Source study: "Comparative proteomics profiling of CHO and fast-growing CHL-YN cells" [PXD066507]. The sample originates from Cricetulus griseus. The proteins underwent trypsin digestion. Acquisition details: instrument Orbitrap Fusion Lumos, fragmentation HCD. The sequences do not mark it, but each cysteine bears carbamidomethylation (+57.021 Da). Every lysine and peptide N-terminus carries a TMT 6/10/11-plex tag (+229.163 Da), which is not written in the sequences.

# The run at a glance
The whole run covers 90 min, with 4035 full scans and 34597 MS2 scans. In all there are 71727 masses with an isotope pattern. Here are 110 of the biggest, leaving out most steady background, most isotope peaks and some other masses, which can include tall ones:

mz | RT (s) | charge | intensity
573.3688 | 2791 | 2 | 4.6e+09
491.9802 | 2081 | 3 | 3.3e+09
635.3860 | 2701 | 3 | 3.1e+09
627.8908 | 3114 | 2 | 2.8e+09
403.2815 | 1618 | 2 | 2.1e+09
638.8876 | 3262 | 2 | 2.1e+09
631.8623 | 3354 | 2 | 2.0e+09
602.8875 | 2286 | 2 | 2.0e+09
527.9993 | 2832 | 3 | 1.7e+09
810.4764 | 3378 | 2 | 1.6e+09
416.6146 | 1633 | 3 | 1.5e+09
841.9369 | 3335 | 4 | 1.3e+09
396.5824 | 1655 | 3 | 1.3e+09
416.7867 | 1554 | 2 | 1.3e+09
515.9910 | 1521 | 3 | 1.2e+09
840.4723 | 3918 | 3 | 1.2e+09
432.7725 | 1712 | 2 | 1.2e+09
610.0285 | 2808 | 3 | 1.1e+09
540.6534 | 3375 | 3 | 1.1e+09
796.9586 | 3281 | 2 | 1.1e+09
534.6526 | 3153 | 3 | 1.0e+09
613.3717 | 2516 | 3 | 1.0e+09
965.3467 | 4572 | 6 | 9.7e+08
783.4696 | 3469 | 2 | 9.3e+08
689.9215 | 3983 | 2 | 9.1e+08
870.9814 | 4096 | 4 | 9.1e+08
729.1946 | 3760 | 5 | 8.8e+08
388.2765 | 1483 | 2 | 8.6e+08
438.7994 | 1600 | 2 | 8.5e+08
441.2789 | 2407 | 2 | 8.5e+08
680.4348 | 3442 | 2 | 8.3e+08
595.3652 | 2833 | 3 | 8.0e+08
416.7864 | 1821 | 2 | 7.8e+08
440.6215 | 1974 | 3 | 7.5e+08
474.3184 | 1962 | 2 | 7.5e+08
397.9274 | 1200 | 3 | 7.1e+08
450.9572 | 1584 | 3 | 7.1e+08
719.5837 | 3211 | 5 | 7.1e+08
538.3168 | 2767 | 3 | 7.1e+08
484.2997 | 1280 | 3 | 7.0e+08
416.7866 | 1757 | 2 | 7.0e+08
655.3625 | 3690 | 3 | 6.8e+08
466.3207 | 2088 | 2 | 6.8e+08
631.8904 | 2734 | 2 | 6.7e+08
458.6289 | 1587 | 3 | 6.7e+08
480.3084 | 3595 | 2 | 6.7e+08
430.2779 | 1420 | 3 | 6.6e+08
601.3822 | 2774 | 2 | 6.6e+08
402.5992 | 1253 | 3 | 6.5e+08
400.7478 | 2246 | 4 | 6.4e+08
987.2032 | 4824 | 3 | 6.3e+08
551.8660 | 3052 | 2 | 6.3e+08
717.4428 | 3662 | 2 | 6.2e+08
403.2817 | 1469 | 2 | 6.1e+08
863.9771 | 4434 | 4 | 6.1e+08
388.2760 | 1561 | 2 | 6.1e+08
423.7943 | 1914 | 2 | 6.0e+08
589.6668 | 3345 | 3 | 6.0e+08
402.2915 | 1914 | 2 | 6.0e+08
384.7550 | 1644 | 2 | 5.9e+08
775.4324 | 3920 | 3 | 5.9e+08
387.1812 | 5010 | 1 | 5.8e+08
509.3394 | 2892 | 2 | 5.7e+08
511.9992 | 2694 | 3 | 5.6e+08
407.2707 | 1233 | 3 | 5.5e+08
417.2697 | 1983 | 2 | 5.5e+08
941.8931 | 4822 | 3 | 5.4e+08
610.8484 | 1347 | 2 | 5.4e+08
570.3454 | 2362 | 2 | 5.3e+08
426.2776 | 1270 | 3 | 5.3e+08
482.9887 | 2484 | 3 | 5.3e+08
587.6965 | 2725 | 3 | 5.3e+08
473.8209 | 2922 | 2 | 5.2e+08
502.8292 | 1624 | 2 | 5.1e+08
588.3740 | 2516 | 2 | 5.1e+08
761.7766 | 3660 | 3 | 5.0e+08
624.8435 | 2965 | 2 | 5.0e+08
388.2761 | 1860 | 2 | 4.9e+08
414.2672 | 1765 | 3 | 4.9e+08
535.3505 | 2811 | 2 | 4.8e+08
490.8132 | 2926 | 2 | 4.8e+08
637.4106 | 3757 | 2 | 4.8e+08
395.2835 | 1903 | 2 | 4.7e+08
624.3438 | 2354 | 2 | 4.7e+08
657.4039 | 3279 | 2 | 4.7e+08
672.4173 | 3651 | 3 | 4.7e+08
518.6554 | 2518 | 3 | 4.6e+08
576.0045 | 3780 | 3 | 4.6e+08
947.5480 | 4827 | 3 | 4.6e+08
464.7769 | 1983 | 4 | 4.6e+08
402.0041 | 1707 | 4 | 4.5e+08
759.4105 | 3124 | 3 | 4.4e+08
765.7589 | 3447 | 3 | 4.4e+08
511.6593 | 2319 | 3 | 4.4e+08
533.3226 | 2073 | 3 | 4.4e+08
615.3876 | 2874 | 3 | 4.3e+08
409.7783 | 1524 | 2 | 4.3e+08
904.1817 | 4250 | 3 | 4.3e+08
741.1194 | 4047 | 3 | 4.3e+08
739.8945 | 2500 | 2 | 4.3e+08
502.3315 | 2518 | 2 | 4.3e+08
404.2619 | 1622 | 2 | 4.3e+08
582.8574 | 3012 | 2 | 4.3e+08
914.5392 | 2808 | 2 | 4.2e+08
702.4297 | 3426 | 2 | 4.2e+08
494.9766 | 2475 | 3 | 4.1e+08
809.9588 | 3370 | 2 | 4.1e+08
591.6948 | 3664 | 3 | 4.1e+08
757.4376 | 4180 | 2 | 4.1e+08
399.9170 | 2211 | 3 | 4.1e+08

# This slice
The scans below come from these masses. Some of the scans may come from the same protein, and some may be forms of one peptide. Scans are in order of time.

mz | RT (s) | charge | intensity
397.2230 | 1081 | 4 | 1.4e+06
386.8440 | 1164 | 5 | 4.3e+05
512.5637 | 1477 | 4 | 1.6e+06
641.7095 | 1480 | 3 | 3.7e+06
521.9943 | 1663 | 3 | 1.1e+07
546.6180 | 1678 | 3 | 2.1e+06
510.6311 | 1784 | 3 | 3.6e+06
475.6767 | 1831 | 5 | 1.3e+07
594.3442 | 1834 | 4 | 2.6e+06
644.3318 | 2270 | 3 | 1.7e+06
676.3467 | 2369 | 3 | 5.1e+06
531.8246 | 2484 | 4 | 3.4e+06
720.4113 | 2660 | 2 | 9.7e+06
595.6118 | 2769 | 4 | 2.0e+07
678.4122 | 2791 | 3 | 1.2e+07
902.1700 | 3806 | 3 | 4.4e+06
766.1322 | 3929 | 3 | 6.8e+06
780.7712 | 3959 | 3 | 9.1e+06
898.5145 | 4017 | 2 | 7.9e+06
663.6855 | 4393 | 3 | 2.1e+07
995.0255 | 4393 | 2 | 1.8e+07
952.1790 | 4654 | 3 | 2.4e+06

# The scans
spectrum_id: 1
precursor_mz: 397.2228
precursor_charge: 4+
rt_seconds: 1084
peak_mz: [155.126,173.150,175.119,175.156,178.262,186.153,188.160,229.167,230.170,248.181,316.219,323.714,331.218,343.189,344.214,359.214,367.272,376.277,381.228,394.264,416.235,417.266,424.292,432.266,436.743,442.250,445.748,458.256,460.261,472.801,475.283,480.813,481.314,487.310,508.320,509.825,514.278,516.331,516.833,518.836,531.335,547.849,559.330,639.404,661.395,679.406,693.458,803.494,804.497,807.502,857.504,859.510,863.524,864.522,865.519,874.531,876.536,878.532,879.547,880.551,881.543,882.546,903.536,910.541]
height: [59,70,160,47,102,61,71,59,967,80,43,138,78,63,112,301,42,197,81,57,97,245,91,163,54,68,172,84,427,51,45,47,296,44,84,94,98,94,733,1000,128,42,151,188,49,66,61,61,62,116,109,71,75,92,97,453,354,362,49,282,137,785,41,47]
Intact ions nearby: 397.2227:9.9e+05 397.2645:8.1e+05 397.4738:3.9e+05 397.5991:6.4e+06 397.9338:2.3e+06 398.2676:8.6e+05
Ions assigned:
- 175.119: y(1)
- 323.714: y(3)^2
- 381.228: y(4)^2
- 445.748: y(5)^2
- 514.278: y(6)^2
- 343.189: y(6)^3
- 359.214: b(1)
- 460.261: b(2)
- 559.330: b(3)
- 436.743: y(5)-18^2
- 442.250: b(2)-18
- 331.218: a(1)
- 432.266: a(2)
- 531.335: a(3)
- 230.170: tag ion
Matches:
1) ETVHEDKNR (prob. 0.99)

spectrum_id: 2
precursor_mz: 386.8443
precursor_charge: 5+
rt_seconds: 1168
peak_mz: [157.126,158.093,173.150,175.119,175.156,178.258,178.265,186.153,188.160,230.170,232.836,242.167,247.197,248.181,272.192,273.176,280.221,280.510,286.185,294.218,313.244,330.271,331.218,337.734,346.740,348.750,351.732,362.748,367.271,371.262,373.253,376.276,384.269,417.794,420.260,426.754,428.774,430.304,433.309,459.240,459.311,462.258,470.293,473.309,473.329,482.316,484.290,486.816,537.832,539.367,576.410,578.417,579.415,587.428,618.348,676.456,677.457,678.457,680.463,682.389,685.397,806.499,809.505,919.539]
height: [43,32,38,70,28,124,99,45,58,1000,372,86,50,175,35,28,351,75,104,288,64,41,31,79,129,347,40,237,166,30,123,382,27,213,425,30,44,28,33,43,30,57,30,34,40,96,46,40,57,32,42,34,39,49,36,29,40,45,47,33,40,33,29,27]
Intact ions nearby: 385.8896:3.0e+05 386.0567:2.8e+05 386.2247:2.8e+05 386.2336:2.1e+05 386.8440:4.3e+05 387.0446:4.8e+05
Ions assigned:
- 376.276: y(1)
- 367.271: y(2)^2
- 417.794: y(3)^2
- 482.316: y(4)^2
- 587.428: b(1)
- 294.218: b(1)^2
- 362.748: b(2)^2
- 242.167: b(2)^3
- 420.260: b(3)^2
- 280.510: b(3)^3
- 484.290: b(4)^2
- 473.309: y(4)-18^2
- 537.832: y(5)-17^2
- 230.170: tag ion
Matches:
1) KHDQETKK (prob. 0.99)

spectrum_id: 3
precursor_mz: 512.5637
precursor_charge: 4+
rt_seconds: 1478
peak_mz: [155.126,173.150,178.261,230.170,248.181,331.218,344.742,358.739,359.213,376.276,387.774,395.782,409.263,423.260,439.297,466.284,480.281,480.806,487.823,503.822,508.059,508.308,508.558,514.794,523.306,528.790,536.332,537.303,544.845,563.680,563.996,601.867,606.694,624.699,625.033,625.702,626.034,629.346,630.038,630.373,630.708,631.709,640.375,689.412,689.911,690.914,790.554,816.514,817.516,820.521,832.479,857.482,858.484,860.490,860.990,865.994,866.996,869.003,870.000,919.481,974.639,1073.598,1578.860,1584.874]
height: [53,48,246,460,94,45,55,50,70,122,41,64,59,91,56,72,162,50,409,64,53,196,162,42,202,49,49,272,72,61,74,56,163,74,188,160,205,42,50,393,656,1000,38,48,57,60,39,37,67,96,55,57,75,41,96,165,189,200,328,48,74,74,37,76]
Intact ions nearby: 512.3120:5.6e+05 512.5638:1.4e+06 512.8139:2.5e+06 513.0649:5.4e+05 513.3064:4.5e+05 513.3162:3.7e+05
Ions assigned:
- 376.276: y(1)
- 790.554: y(3)
- 395.782: y(3)^2
- 439.297: y(4)^2
- 974.639: y(5)
- 487.823: y(5)^2
- 544.845: y(6)^2
- 601.867: y(7)^2
- 563.680: y(9)^3
- 359.213: b(1)
- 358.739: b(2)^2
- 423.260: b(3)^2
- 480.281: b(4)^2
- 1073.598: b(5)
- 537.303: b(5)^2
- 629.346: b(7)^2
- 536.332: y(6)-17^2
- 528.790: b(5)-17^2
- 331.218: a(1)
- 817.516: a(3)
- 508.059: prec-18^4
- 508.308: prec-17^4
- 230.170: tag ion
- 508.558: prec-17^4+i
Matches:
1) EKENNPSGKK (prob. 0.99)

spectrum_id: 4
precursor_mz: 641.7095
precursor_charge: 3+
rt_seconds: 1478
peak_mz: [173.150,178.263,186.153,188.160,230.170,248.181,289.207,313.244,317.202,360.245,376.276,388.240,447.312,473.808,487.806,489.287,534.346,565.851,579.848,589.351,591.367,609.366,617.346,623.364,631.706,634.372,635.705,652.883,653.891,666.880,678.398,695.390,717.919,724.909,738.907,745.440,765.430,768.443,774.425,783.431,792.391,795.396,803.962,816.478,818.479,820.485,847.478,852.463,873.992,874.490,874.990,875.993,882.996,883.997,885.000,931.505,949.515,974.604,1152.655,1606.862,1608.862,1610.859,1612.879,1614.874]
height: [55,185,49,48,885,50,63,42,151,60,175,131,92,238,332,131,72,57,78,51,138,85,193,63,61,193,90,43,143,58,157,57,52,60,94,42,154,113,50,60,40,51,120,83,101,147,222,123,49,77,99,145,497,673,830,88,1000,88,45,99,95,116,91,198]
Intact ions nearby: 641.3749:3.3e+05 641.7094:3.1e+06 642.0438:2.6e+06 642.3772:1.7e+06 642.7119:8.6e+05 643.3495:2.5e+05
Ions assigned:
- 376.276: y(1)
- 447.312: y(2)
- 534.346: y(3)
- 591.367: y(4)
- 678.398: y(5)
- 765.430: y(6)
- 852.463: y(7)
- 949.515: y(8)
- 653.891: y(9)^2
- 717.919: y(10)^2
- 768.443: y(11)^2
- 803.962: y(12)^2
- 317.202: b(1)
- 388.240: b(2)
- 489.287: b(3)
- 617.346: b(4)
- 974.604: b(5)
- 487.806: b(5)^2
- 579.848: b(7)^2
- 623.364: b(8)^2
- 666.880: b(9)^2
- 695.390: b(10)^2
- 738.907: b(11)^2
- 774.425: b(12)^2
- 931.505: y(8)-18
- 289.207: a(1)
- 360.245: a(2)
- 589.351: a(4)
- 635.705: prec-18^3
- 230.170: tag ion
Matches:
1) SATQKPSSSGSAK (prob. 0.99)

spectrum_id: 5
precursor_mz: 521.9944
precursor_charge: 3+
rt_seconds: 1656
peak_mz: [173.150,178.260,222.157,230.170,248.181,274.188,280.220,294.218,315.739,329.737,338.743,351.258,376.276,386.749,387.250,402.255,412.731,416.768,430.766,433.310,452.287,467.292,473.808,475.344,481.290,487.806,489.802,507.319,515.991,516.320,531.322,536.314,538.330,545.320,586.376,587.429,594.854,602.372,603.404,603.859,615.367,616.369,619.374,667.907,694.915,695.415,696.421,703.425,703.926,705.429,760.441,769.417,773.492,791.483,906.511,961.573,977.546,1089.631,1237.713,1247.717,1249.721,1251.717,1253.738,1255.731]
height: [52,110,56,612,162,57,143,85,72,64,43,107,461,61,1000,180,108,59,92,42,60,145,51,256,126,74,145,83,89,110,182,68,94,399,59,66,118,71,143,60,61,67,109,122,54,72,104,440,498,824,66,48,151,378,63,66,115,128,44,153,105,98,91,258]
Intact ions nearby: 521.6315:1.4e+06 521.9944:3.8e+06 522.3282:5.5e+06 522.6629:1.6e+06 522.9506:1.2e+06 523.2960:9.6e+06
Ions assigned:
- 376.276: y(1)
- 475.344: y(2)
- 603.404: y(3)
- 791.483: y(5)
- 906.511: y(6)
- 977.546: y(7)
- 587.429: b(1)
- 294.218: b(1)^2
- 329.737: b(2)^2
- 773.492: b(3)
- 387.250: b(3)^2
- 430.766: b(4)^2
- 961.573: b(5)
- 481.290: b(5)^2
- 1089.631: b(6)
- 545.320: b(6)^2
- 594.854: b(7)^2
- 586.376: y(3)-17
- 536.314: b(6)-18^2
- 515.991: prec-18^3
- 516.320: prec-17^3
- 230.170: tag ion
Matches:
1) KADSTQVK (prob. 0.99)

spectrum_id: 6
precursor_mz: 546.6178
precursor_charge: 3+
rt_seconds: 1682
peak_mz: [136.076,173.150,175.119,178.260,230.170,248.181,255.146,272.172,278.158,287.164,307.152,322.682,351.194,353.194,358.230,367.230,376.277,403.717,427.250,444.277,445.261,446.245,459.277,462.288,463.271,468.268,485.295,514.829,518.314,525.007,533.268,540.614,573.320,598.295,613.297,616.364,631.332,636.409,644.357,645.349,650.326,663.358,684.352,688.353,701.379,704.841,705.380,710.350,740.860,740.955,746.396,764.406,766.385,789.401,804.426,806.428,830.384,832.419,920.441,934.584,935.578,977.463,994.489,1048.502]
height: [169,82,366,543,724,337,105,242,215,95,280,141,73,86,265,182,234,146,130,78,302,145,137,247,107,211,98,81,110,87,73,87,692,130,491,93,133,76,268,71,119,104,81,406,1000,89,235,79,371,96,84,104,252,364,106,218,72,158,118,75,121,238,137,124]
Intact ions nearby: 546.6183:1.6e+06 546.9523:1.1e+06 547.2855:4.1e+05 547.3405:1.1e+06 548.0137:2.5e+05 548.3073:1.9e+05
Ions assigned:
- 175.119: y(1)
- 272.172: y(2)
- 485.295: y(4)
- 705.380: y(6)
- 353.194: y(6)^2
- 806.428: y(7)
- 403.717: y(7)^2
- 994.489: y(9)
- 533.268: y(10)^2
- 358.230: b(2)
- 445.261: b(3)
- 573.320: b(4)
- 644.357: b(5)
- 701.379: b(6)
- 832.419: b(7)
- 255.146: y(2)-17
- 468.268: y(4)-17
- 631.332: y(5)-17
- 688.353: y(6)-17
- 789.401: y(7)-17
- 920.441: y(8)-17
- 977.463: y(9)-17
- 1048.502: y(10)-17
- 427.250: b(3)-18
- 684.352: b(6)-17
- 616.364: a(5)
- 804.426: a(7)
- 540.614: prec-18^3
- 136.076: immonium Y
- 230.170: tag ion
Matches:
1) GASQAGMTGYGRPR (prob. 0.99)

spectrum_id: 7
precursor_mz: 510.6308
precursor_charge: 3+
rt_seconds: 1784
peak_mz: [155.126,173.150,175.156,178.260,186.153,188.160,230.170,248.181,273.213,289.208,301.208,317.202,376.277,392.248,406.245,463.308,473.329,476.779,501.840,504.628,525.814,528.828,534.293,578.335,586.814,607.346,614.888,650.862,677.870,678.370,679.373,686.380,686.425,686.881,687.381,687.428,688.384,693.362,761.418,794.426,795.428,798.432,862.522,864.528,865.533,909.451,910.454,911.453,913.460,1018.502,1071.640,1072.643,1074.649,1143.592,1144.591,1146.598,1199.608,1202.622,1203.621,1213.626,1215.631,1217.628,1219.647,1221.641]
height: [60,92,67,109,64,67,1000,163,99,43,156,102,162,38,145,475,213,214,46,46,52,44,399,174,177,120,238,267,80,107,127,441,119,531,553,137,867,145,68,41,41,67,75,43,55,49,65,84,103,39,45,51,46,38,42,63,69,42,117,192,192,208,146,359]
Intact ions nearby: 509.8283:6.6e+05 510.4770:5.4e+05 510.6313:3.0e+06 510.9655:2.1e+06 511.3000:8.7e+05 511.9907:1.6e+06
Ions assigned:
- 376.277: y(1)
- 463.308: y(2)
- 578.335: y(3)
- 693.362: y(4)
- 525.814: y(5)^2
- 607.346: y(6)^2
- 317.202: b(1)
- 476.779: b(4)^2
- 534.293: b(5)^2
- 289.208: a(1)
- 504.628: prec-18^3
- 230.170: tag ion
Matches:
1) SYKDDSK (prob. 0.99)

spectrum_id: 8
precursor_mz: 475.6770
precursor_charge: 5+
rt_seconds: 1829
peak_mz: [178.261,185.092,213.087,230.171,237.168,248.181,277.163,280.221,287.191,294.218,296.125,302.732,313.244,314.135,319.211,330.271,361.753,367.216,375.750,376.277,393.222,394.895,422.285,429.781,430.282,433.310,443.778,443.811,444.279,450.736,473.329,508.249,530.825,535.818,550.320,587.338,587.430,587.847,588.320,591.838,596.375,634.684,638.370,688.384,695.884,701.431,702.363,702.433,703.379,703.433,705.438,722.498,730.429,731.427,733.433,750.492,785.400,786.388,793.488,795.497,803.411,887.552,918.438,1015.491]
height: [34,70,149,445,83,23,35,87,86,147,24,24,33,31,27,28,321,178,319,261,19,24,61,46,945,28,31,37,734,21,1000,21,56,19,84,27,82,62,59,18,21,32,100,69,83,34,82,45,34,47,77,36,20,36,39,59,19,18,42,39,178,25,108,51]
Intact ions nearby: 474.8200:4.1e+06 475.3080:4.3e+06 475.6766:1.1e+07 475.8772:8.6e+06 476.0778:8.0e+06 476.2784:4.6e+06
Ions assigned:
- 376.277: y(1)
- 473.329: y(2)
- 237.168: y(2)^2
- 703.379: y(4)
- 530.825: y(5)^2
- 587.847: y(6)^2
- 638.370: y(7)^2
- 695.884: y(8)^2
- 587.430: b(1)
- 294.218: b(1)^2
- 750.492: b(2)
- 375.750: b(2)^2
- 887.552: b(3)
- 444.279: b(3)^2
- 550.320: b(5)^2
- 367.216: b(5)^3
- 634.684: b(10)^3
- 591.838: b(6)-18^2
- 722.498: a(2)
- 185.092: internal PD-28
- 213.087: internal PD
- 296.125: internal PDT-18
- 314.135: internal PDT
- 587.338: internal NKD
- 588.320: internal KDD
- 688.384: internal DTNK
- 702.363: internal NKDD
- 230.171: tag ion
Matches:
1) KYHPDTNKDDPK (prob. 0.99)

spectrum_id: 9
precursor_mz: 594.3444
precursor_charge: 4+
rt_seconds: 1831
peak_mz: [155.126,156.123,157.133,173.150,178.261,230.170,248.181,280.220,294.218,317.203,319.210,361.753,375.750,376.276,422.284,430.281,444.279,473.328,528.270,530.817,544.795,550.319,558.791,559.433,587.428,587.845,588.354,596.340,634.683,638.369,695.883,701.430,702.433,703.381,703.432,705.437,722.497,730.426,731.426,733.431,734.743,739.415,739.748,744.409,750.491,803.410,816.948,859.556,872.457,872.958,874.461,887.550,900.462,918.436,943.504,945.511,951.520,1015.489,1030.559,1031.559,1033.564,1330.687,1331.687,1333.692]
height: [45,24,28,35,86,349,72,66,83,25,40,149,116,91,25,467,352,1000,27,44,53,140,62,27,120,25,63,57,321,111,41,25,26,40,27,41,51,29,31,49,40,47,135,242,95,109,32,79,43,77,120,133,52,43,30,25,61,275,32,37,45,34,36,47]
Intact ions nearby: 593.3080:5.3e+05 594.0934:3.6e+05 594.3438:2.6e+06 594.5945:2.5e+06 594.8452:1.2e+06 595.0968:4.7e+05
The same neutral mass as scan 8, at another charge and at about the same time. Recurring here: scan 8's b(5)^2, b(10)^3, y(1), y(2), y(4), y(6)^2, y(7)^2 and y(8)^2.
Ions assigned:
- 376.276: y(1)
- 473.328: y(2)
- 588.354: y(3)
- 703.381: y(4)
- 587.845: y(6)^2
- 638.369: y(7)^2
- 695.883: y(8)^2
- 744.409: y(9)^2
- 587.428: b(1)
- 294.218: b(1)^2
- 750.491: b(2)
- 375.750: b(2)^2
- 887.550: b(3)
- 444.279: b(3)^2
- 550.319: b(5)^2
- 596.340: b(9)^3
- 951.520: b(10)^2
- 634.683: b(10)^3
- 559.433: a(1)
- 722.497: a(2)
- 859.556: a(3)
- 900.462: internal PDTNKD
- 230.170: tag ion
Matches:
1) KYHPDTNKDDPK (prob. 0.99)

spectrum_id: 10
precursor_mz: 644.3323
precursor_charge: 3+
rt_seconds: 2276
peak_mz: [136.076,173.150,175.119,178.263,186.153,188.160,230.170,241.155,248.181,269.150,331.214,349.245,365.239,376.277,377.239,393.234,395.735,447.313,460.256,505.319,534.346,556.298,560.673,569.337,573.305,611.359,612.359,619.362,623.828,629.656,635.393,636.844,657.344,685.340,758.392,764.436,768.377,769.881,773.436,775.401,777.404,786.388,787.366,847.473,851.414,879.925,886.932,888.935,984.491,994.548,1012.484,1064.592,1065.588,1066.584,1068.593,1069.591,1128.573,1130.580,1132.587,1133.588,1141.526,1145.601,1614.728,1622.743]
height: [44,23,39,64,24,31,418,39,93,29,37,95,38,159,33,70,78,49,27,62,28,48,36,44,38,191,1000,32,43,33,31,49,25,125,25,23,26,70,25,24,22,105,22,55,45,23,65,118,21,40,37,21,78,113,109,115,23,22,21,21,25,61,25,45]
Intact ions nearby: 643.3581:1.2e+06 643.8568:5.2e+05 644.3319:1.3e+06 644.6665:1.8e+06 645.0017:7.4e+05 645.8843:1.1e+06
Ions assigned:
- 376.277: y(1)
- 505.319: y(2)
- 331.214: y(3)^2
- 395.735: y(4)^2
- 460.256: y(5)^2
- 1145.601: y(7)
- 573.305: y(7)^2
- 623.828: y(8)^2
- 769.881: y(10)^2
- 393.234: b(1)
- 556.298: b(2)
- 685.340: b(3)
- 786.388: b(4)
- 1012.484: b(6)
- 1141.526: b(7)
- 773.436: y(4)-17
- 1128.573: y(7)-17
- 768.377: b(4)-18
- 365.239: a(1)
- 657.344: a(3)
- 758.392: a(4)
- 984.491: a(6)
- 136.076: immonium Y
- 230.170: tag ion
Matches:
1) YYETPEEEREK (prob. 0.99)

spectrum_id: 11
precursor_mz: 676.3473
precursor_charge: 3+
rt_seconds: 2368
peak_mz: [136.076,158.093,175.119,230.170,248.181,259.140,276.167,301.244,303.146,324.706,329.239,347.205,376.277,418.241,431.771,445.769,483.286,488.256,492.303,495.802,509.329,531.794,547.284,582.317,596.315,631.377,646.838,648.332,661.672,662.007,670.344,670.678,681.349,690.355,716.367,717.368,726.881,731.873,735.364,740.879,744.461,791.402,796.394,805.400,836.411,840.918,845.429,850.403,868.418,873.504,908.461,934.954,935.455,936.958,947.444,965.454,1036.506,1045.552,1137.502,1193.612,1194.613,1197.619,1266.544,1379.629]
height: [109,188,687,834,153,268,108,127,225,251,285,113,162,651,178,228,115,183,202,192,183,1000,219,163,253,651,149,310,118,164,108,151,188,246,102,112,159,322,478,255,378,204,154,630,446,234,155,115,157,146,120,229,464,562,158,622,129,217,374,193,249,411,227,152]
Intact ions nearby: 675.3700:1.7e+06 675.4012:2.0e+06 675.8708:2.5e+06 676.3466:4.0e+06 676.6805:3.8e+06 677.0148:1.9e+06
Ions assigned:
- 175.119: y(1)
- 276.167: y(2)
- 347.205: y(3)
- 418.241: y(4)
- 547.284: y(5)
- 648.332: y(6)
- 735.364: y(7)
- 836.411: y(8)
- 965.454: y(9)
- 1137.502: y(11)
- 1266.544: y(12)
- 1379.629: y(13)
- 329.239: b(1)
- 492.303: b(2)
- 324.706: b(3)^2
- 445.769: b(5)^2
- 531.794: b(7)^2
- 596.315: b(8)^2
- 646.838: b(9)^2
- 690.355: b(10)^2
- 740.879: b(11)^2
- 805.400: b(12)^2
- 840.918: b(13)^2
- 158.093: y(1)-17
- 259.140: y(2)-17
- 947.444: y(9)-18
- 631.377: b(3)-17
- 744.461: b(4)-17
- 873.504: b(5)-17
- 1045.552: b(7)-17
- 681.349: b(10)-18^2
- 731.873: b(11)-18^2
- 796.394: b(12)-18^2
- 301.244: a(1)
- 670.344: prec-18^3
- 670.678: prec-17^3
- 136.076: immonium Y
- 230.170: tag ion
Matches:
1) VYRIEGDETSTEAATR (prob. 0.99)

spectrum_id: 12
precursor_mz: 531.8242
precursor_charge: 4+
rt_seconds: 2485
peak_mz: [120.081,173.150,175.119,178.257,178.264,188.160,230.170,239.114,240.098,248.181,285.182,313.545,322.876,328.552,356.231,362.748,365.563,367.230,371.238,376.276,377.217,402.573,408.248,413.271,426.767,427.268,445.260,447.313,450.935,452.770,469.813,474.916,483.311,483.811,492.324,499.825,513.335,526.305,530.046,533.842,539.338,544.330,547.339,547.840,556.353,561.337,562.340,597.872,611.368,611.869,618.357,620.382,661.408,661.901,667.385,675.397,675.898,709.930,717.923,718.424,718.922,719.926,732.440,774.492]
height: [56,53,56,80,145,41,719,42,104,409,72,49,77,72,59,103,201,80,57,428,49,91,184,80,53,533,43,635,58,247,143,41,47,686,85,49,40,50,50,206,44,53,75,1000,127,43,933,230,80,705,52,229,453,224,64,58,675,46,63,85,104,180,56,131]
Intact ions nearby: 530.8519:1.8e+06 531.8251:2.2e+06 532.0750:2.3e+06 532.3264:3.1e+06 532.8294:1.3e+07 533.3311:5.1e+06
Ions assigned:
- 376.276: y(1)
- 447.313: y(2)
- 562.340: y(3)
- 661.408: y(4)
- 774.492: y(5)
- 367.230: b(1)
- 362.748: b(2)^2
- 427.268: b(3)^2
- 285.182: b(3)^3
- 483.811: b(4)^2
- 322.876: b(4)^3
- 547.840: b(5)^2
- 365.563: b(5)^3
- 611.869: b(6)^2
- 408.248: b(6)^3
- 675.898: b(7)^2
- 450.935: b(7)^3
- 732.440: b(8)^2
- 544.330: y(3)-18
- 667.385: b(7)-17^2
- 230.170: tag ion
Matches:
1) HKELQQQLVDAK (prob. 0.99)

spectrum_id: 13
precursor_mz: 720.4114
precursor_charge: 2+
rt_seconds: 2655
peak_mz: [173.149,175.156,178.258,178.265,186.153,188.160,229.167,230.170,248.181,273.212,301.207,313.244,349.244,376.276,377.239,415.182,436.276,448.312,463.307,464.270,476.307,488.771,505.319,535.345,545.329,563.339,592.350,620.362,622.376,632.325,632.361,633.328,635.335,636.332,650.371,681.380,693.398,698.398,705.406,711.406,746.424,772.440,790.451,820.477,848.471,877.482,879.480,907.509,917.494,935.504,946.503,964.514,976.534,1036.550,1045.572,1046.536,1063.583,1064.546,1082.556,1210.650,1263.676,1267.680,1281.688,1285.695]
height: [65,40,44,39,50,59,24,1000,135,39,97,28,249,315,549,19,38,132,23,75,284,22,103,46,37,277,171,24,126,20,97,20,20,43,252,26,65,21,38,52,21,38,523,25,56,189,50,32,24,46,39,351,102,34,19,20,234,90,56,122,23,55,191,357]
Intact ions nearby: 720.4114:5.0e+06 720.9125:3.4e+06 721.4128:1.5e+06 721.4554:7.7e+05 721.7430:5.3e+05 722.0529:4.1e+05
Ions assigned:
- 376.276: y(1)
- 505.319: y(2)
- 592.350: y(3)
- 693.398: y(4)
- 790.451: y(5)
- 877.482: y(6)
- 964.514: y(7)
- 1063.583: y(8)
- 377.239: b(1)
- 476.307: b(2)
- 563.339: b(3)
- 650.371: b(4)
- 848.471: b(6)
- 935.504: b(7)
- 1064.546: b(8)
- 772.440: y(5)-18
- 946.503: y(7)-18
- 1045.572: y(8)-18
- 545.329: b(3)-18
- 632.361: b(4)-18
- 917.494: b(7)-18
- 1046.536: b(8)-18
- 349.244: a(1)
- 448.312: a(2)
- 535.345: a(3)
- 622.376: a(4)
- 820.477: a(6)
- 907.509: a(7)
- 1036.550: a(8)
- 711.406: prec-18^2
- 415.182: internal PTSE
- 230.170: tag ion
Matches:
1) FVSSPTSEK (prob. 0.99)

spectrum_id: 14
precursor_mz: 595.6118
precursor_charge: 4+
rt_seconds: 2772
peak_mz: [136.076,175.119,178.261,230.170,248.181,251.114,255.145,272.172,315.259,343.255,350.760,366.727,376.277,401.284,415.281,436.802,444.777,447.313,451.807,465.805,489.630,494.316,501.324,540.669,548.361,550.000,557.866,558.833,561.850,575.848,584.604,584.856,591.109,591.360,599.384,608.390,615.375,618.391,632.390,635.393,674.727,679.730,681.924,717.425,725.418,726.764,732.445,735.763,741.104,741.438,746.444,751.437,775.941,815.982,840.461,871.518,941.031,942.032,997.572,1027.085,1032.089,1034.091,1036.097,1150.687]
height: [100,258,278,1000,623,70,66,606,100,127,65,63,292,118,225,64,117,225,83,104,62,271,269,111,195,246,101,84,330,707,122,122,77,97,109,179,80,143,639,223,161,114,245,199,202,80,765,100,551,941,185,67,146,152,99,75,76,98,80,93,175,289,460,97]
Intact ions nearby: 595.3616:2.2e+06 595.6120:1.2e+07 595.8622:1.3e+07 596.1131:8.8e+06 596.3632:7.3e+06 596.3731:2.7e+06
Ions assigned:
- 376.277: y(1)
- 447.313: y(2)
- 548.361: y(3)
- 635.393: y(4)
- 732.445: y(5)
- 366.727: y(5)^2
- 444.777: y(6)^2
- 558.833: y(8)^2
- 615.375: y(9)^2
- 725.418: y(11)^2
- 775.941: y(12)^2
- 840.461: y(13)^2
- 679.730: y(14)^3
- 343.255: b(1)
- 350.760: b(2)^2
- 415.281: b(3)^2
- 465.805: b(4)^2
- 494.316: b(5)^2
- 1150.687: b(6)
- 575.848: b(6)^2
- 632.390: b(7)^2
- 681.924: b(8)^2
- 746.444: b(9)^2
- 550.000: b(10)^3
- 871.518: y(6)-17
- 815.982: b(10)-17^2
- 315.259: a(1)
- 591.109: prec-18^4
- 591.360: prec-17^4
- 136.076: immonium Y
- 230.170: tag ion
Matches:
1) LKETGYIVERPSTAK (prob. 0.99)

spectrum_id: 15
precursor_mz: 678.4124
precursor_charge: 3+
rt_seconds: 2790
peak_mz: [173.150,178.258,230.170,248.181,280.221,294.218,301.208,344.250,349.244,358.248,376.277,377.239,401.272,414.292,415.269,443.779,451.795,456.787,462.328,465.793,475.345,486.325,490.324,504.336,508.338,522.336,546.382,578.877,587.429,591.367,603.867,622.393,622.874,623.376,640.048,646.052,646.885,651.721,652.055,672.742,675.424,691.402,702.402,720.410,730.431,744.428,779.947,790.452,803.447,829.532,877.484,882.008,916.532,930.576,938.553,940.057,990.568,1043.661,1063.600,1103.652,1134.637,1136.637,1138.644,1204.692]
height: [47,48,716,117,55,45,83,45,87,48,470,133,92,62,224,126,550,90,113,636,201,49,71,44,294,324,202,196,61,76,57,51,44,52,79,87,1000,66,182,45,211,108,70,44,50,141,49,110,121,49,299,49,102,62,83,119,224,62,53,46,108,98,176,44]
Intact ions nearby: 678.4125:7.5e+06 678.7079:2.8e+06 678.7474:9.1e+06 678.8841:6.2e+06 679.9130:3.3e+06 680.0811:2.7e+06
Ions assigned:
- 376.277: y(1)
- 475.345: y(2)
- 546.382: y(3)
- 675.424: y(4)
- 790.452: y(5)
- 877.484: y(6)
- 990.568: y(7)
- 1103.652: y(8)
- 1204.692: y(9)
- 587.429: b(1)
- 294.218: b(1)^2
- 358.248: b(2)^2
- 829.532: b(3)
- 415.269: b(3)^2
- 930.576: b(4)
- 465.793: b(4)^2
- 1043.661: b(5)
- 522.336: b(5)^2
- 578.877: b(6)^2
- 622.393: b(7)^2
- 744.428: b(9)^2
- 779.947: b(10)^2
- 349.244: b(2)-18^2
- 456.787: b(4)-18^2
- 672.742: prec-17^3
- 230.170: tag ion
Matches:
1) KQNTILSDEAVK (prob. 0.99)

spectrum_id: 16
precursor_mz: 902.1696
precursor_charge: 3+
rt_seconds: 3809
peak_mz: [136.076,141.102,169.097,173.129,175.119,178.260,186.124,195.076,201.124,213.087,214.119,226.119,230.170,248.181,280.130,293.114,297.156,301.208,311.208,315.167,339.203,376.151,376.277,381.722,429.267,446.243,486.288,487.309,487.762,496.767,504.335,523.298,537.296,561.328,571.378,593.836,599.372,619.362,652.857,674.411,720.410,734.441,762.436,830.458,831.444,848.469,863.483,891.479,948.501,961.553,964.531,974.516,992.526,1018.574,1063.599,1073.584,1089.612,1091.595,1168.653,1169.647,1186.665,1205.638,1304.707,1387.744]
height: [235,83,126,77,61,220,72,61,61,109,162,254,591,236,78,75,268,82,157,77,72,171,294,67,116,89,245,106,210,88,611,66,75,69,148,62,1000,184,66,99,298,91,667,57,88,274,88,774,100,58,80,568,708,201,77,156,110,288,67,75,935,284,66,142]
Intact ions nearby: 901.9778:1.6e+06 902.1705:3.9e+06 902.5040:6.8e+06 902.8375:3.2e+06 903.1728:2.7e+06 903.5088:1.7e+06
Ions assigned:
- 376.277: y(1)
- 504.335: y(2)
- 619.362: y(3)
- 720.410: y(4)
- 848.469: y(5)
- 961.553: y(6)
- 1018.574: y(7)
- 1089.612: y(8)
- 1186.665: y(9)
- 593.836: y(9)^2
- 301.208: b(1)
- 429.267: b(2)
- 486.288: b(3)
- 599.372: b(4)
- 762.436: b(5)
- 891.479: b(6)
- 992.526: b(7)
- 1091.595: b(8)
- 1205.638: b(9)
- 1304.707: b(10)
- 487.309: y(2)-17
- 830.458: y(5)-18
- 831.444: y(5)-17
- 1168.653: y(9)-18
- 1169.647: y(9)-17
- 974.516: b(7)-18
- 1073.584: b(8)-18
- 1387.744: b(11)-18
- 571.378: a(4)
- 734.441: a(5)
- 863.483: a(6)
- 964.531: a(7)
- 1063.599: a(8)
- 141.102: internal PA-28
- 169.097: internal PA
- 173.129: internal TV-28
- 186.124: internal VN-28
- 201.124: internal TV
- 214.119: internal VN
- 226.119: internal PAG
- 293.114: internal YE
- 297.156: internal TVN-18
- 315.167: internal TVN
- 339.203: internal IPAG
- 136.076: immonium Y
- 230.170: tag ion
Matches:
1) AQGLYETVNVTIPAGIQTDQK (prob. 0.99)

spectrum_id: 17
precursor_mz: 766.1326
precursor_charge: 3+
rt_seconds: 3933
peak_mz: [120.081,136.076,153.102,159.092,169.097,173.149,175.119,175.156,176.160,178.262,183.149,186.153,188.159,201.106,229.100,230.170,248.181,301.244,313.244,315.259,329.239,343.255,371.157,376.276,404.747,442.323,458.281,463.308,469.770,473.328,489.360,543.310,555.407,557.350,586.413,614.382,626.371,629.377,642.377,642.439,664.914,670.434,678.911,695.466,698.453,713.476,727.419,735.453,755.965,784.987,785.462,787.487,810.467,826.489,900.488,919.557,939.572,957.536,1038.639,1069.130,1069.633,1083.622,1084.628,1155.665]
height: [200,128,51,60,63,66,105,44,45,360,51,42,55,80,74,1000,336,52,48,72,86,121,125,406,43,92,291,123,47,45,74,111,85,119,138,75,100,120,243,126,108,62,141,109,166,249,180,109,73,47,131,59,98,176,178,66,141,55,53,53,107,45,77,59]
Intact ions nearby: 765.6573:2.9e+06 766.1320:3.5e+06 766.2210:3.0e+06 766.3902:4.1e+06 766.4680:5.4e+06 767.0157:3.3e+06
Ions assigned:
- 376.276: y(1)
- 463.308: y(2)
- 626.371: y(3)
- 727.419: y(4)
- 826.489: y(5)
- 939.572: y(6)
- 1038.639: y(7)
- 698.453: y(8)^2
- 755.965: y(9)^2
- 919.557: y(12)^2
- 343.255: b(1)
- 458.281: b(2)
- 557.350: b(3)
- 670.434: b(4)
- 785.462: b(5)
- 900.488: b(6)
- 629.377: b(7)^2
- 678.911: b(8)^2
- 735.453: b(9)^2
- 784.987: b(10)^2
- 315.259: a(1)
- 642.439: a(4)
- 136.076: immonium Y
- 230.170: tag ion
Matches:
1) LDVIDDKVIVTYSK as its M+1 isotope (prob. 0.99)

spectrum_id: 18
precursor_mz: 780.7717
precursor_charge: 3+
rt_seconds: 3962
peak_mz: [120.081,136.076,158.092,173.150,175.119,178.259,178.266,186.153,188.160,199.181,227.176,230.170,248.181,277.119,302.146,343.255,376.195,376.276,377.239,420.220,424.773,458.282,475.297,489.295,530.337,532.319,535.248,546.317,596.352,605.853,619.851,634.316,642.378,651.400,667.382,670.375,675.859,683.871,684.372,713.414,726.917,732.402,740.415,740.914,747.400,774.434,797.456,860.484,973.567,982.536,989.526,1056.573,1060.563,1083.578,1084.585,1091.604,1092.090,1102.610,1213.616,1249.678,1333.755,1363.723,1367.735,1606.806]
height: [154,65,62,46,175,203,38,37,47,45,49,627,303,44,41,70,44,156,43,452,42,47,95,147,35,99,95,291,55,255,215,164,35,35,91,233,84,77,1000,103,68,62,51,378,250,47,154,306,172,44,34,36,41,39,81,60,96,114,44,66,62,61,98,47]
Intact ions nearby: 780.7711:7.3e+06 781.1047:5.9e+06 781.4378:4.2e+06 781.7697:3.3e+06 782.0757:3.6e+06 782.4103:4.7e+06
Ions assigned:
- 175.119: y(1)
- 420.220: y(4)
- 535.248: y(5)
- 634.316: y(6)
- 747.400: y(7)
- 860.484: y(8)
- 973.567: y(9)
- 1102.610: y(10)
- 1249.678: y(11)
- 1363.723: y(12)
- 1606.806: y(14)
- 982.536: y(15)^2
- 377.239: b(1)
- 424.773: b(3)^2
- 489.295: b(4)^2
- 546.317: b(5)^2
- 619.851: b(6)^2
- 1367.735: b(7)
- 684.372: b(7)^2
- 740.914: b(8)^2
- 797.456: b(9)^2
- 158.092: y(1)-17
- 302.146: y(3)-17
- 675.859: b(7)-17^2
- 732.402: b(8)-17^2
- 199.181: internal II-28
- 227.176: internal II
- 277.119: internal FE
- 120.081: immonium F
- 230.170: tag ion
Matches:
1) FKNENFEIIIVDTSGR (prob. 0.99)

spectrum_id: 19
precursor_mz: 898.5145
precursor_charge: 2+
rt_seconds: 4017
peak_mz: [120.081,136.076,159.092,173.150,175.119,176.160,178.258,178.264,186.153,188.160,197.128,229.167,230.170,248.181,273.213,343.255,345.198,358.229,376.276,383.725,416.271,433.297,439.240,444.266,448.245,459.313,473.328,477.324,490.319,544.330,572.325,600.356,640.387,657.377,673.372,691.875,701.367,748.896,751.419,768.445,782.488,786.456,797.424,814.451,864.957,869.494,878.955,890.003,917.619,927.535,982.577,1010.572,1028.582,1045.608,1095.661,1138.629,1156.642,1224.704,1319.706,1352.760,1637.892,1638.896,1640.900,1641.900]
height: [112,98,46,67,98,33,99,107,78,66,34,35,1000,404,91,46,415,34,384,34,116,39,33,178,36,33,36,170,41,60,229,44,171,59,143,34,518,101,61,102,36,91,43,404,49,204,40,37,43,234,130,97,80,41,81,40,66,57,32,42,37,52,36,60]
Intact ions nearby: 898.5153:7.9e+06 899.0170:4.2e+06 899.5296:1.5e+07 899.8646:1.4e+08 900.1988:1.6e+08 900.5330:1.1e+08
Ions assigned:
- 376.276: y(1)
- 477.324: y(2)
- 640.387: y(3)
- 768.445: y(4)
- 869.494: y(5)
- 982.577: y(6)
- 1095.661: y(7)
- 1224.704: y(8)
- 1352.760: y(9)
- 345.198: b(1)
- 444.266: b(2)
- 572.325: b(3)
- 701.367: b(4)
- 814.451: b(5)
- 927.535: b(6)
- 1028.582: b(7)
- 1156.642: b(8)
- 1319.706: b(9)
- 459.313: y(2)-18
- 751.419: y(4)-17
- 797.424: b(5)-17
- 1010.572: b(7)-18
- 1138.629: b(8)-18
- 416.271: a(2)
- 544.330: a(3)
- 673.372: a(4)
- 786.456: a(5)
- 890.003: prec-17^2
- 136.076: immonium Y
- 230.170: tag ion
Matches:
1) DVQELLTQYTK (prob. 0.99)

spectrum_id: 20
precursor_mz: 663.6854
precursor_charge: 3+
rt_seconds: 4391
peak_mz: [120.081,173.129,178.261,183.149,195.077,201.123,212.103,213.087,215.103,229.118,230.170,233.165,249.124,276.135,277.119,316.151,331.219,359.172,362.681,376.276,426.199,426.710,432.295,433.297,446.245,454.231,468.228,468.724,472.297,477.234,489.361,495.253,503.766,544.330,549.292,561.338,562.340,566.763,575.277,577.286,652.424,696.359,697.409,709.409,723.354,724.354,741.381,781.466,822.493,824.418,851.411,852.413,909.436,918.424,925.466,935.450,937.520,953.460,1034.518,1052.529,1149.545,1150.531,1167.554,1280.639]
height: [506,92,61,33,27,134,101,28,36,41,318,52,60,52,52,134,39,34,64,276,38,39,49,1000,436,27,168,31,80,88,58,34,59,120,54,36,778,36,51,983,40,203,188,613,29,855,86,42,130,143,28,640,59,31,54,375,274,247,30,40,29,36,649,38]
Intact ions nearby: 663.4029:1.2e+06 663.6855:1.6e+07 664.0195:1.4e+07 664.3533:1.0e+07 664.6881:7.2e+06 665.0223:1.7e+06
Ions assigned:
- 376.276: y(1)
- 433.297: y(2)
- 562.340: y(3)
- 709.409: y(4)
- 822.493: y(5)
- 937.520: y(6)
- 331.219: b(1)
- 446.245: b(2)
- 577.286: b(3)
- 724.354: b(4)
- 852.413: b(5)
- 953.460: b(6)
- 1052.529: b(7)
- 1167.554: b(8)
- 1280.639: b(9)
- 544.330: y(3)-18
- 935.450: b(6)-18
- 1034.518: b(7)-18
- 1149.545: b(8)-18
- 1150.531: b(8)-17
- 549.292: a(3)
- 696.359: a(4)
- 824.418: a(5)
- 925.466: a(6)
- 173.129: internal TV-28
- 201.123: internal TV
- 215.103: internal VD
- 229.118: internal DL
- 249.124: internal FE-28
- 276.135: internal FQ
- 277.119: internal FE
- 316.151: internal TVD
- 120.081: immonium F
- 230.170: tag ion
Matches:
1) TDMFQTVDLFEGK (prob. 0.99)

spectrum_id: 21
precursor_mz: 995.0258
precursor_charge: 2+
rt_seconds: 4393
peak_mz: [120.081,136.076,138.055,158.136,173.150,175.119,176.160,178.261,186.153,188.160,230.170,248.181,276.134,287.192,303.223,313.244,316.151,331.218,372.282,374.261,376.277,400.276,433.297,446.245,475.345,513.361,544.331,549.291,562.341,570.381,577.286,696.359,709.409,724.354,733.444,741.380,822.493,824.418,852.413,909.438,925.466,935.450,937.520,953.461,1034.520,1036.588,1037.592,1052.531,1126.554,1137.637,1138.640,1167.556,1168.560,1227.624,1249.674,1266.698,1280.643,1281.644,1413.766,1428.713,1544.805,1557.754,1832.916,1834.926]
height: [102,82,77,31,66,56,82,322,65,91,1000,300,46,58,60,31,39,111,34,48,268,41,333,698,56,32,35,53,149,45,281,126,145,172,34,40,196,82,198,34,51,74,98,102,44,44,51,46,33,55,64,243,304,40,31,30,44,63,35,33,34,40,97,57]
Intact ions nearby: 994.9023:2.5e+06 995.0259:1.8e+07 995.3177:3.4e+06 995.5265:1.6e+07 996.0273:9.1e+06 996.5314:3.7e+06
The same neutral mass as scan 20, at another charge and at about the same time. Shared peaks include that scan's b(8), b(9), y(1), y(2), y(3), y(4), y(5) and y(6).
Ions assigned:
- 376.277: y(1)
- 433.297: y(2)
- 562.341: y(3)
- 709.409: y(4)
- 822.493: y(5)
- 937.520: y(6)
- 1036.588: y(7)
- 1137.637: y(8)
- 331.218: b(1)
- 446.245: b(2)
- 577.286: b(3)
- 724.354: b(4)
- 852.413: b(5)
- 953.461: b(6)
- 1052.531: b(7)
- 1167.556: b(8)
- 1280.643: b(9)
- 544.331: y(3)-18
- 935.450: b(6)-18
- 1034.520: b(7)-18
- 303.223: a(1)
- 549.291: a(3)
- 696.359: a(4)
- 824.418: a(5)
- 925.466: a(6)
- 276.134: internal FQ
- 316.151: internal TVD
- 120.081: immonium F
- 230.170: tag ion
- 1037.592: y(7)+i
- 1138.640: y(8)+i
- 1168.560: b(8)+i
- 1281.644: b(9)+i
Matches:
1) TDMFQTVDLFEGK (prob. 0.99)

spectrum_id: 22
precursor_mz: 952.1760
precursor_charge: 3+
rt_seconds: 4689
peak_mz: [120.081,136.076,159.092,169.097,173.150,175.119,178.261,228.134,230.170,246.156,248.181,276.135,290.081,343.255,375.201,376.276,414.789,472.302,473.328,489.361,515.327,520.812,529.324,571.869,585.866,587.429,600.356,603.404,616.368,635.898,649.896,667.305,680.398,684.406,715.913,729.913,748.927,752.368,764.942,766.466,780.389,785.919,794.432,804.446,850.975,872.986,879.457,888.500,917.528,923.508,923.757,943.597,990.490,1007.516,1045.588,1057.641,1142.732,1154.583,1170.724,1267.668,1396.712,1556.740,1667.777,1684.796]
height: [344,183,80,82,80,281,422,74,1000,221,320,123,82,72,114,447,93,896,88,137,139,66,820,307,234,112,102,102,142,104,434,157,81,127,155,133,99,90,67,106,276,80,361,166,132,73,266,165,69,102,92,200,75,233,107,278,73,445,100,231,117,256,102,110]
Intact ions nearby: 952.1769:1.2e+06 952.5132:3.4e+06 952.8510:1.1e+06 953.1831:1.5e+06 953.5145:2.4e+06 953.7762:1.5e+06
Ions assigned:
- 175.119: y(1)
- 246.156: y(2)
- 375.201: y(3)
- 667.305: y(5)
- 780.389: y(6)
- 879.457: y(7)
- 1007.516: y(8)
- 1154.583: y(9)
- 1267.668: y(10)
- 1396.712: y(11)
- 1556.740: y(12)
- 1684.796: y(13)
- 587.429: b(1)
- 414.789: b(3)^2
- 943.597: b(4)
- 472.302: b(4)^2
- 1057.641: b(5)
- 529.324: b(5)^2
- 1170.724: b(6)
- 585.866: b(6)^2
- 649.896: b(7)^2
- 729.913: b(8)^2
- 794.432: b(9)^2
- 850.975: b(10)^2
- 990.490: y(8)-17
- 1667.777: y(13)-17
- 520.812: b(5)-17^2
- 785.919: b(9)-17^2
- 1142.732: a(6)
- 228.134: internal NI
- 276.135: internal FQ
- 290.081: internal CE
- 120.081: immonium F
- 136.076: immonium Y
- 230.170: tag ion
Matches:
1) KLQDNIQCEIFQVLYEEAR (prob. 0.99)

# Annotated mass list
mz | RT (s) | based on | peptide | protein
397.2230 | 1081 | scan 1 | ETVHEDKNR | Melanoma inhibitory activity protein 3 (G3GRB9)
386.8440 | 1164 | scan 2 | KHDQETKK | Melanoma inhibitory activity protein 3 (G3GRB9)
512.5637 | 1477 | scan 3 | EKENNPSGKK | Kdm2a
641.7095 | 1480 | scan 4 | SATQKPSSSGSAK | Txlng
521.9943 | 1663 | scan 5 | KADSTQVK | Igf2r
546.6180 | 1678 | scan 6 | GASQAGMTGYGRPR | Tagln
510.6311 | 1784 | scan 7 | SYKDDSK | Bcl-2-associated transcription factor 1-like isoform X2 (A0A9J7G3Q4)
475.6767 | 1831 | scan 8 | KYHPDTNKDDPK | Dnaja3
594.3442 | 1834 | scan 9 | KYHPDTNKDDPK | Dnaja3
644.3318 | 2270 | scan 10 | YYETPEEEREK | Kdm2a
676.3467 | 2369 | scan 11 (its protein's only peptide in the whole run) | VYRIEGDETSTEAATR | Polr2h (rests on one peptide)
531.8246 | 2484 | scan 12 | HKELQQQLVDAK | Txlng
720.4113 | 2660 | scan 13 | FVSSPTSEK | Igf2r
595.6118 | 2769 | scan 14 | LKETGYIVERPSTAK | Bcl-2-associated transcription factor 1-like isoform X2 (A0A9J7G3Q4)
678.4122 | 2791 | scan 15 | KQNTILSDEAVK | Melanoma inhibitory activity protein 3 (G3GRB9)
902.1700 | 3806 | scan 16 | AQGLYETVNVTIPAGIQTDQK | Dnaja3
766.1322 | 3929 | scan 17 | LDVIDDKVIVTYSK as its M+1 isotope | Igf2r
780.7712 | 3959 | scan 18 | FKNENFEIIIVDTSGR | Srp54
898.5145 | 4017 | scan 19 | DVQELLTQYTK | Srp54
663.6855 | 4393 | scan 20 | TDMFQTVDLFEGK | Tagln
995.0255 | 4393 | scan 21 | TDMFQTVDLFEGK | Tagln
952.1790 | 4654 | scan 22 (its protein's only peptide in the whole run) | KLQDNIQCEIFQVLYEEAR | Ak6 (rests on one peptide)

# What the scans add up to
- Scans 1, 2 and 15: 3 peptides of Melanoma inhibitory activity protein 3 (I79_000063, G3GRB9). These scans cover residues 493-501 and 1233-1251 of its 1914 residues.
- Scans 3 and 10: 2 peptides of [histone H3]-dimethyl-L-lysine(36) demethylase (Kdm2a, A0A8C2QNV8). These scans cover residues 129-139 and 775-784 of its 1160 residues.
- Scans 4 and 12: 2 peptides of Gamma-taxilin (Txlng, A0A061HYT0). These scans cover residues 296-307 and 510-522 of its 528 residues.
- Scans 5, 13 and 17: 3 peptides of Cation-independent mannose-6-phosphate receptor (Igf2r, A0A8C2MX50). These scans cover residues 386-393, 551-559 and 2066-2079 of its 2491 residues.
- Scans 6, 20 and 21: 2 peptides of Transgelin (Tagln, G3IAK1). These scans cover residues 109-121 and 184-197 of its 201 residues.
- Scans 7 and 14: 2 peptides of Bcl-2-associated transcription factor 1-like isoform X2 (LOC100764824, A0A9J7G3Q4). These scans cover residues 460-474 and 734-740 of its 920 residues.
- Scans 8, 9 and 16: 2 peptides of DnaJ homolog subfamily A member 3, mitochondrial (Dnaja3, A0A8C2QMJ0). These scans cover residues 119-130 and 365-385 of its 480 residues.
- Scans 18 and 19: 2 peptides of Signal recognition particle 54 kDa protein (Srp54, A0A9J7JYH7). These scans cover residues 179-194 and 416-426 of its 575 residues.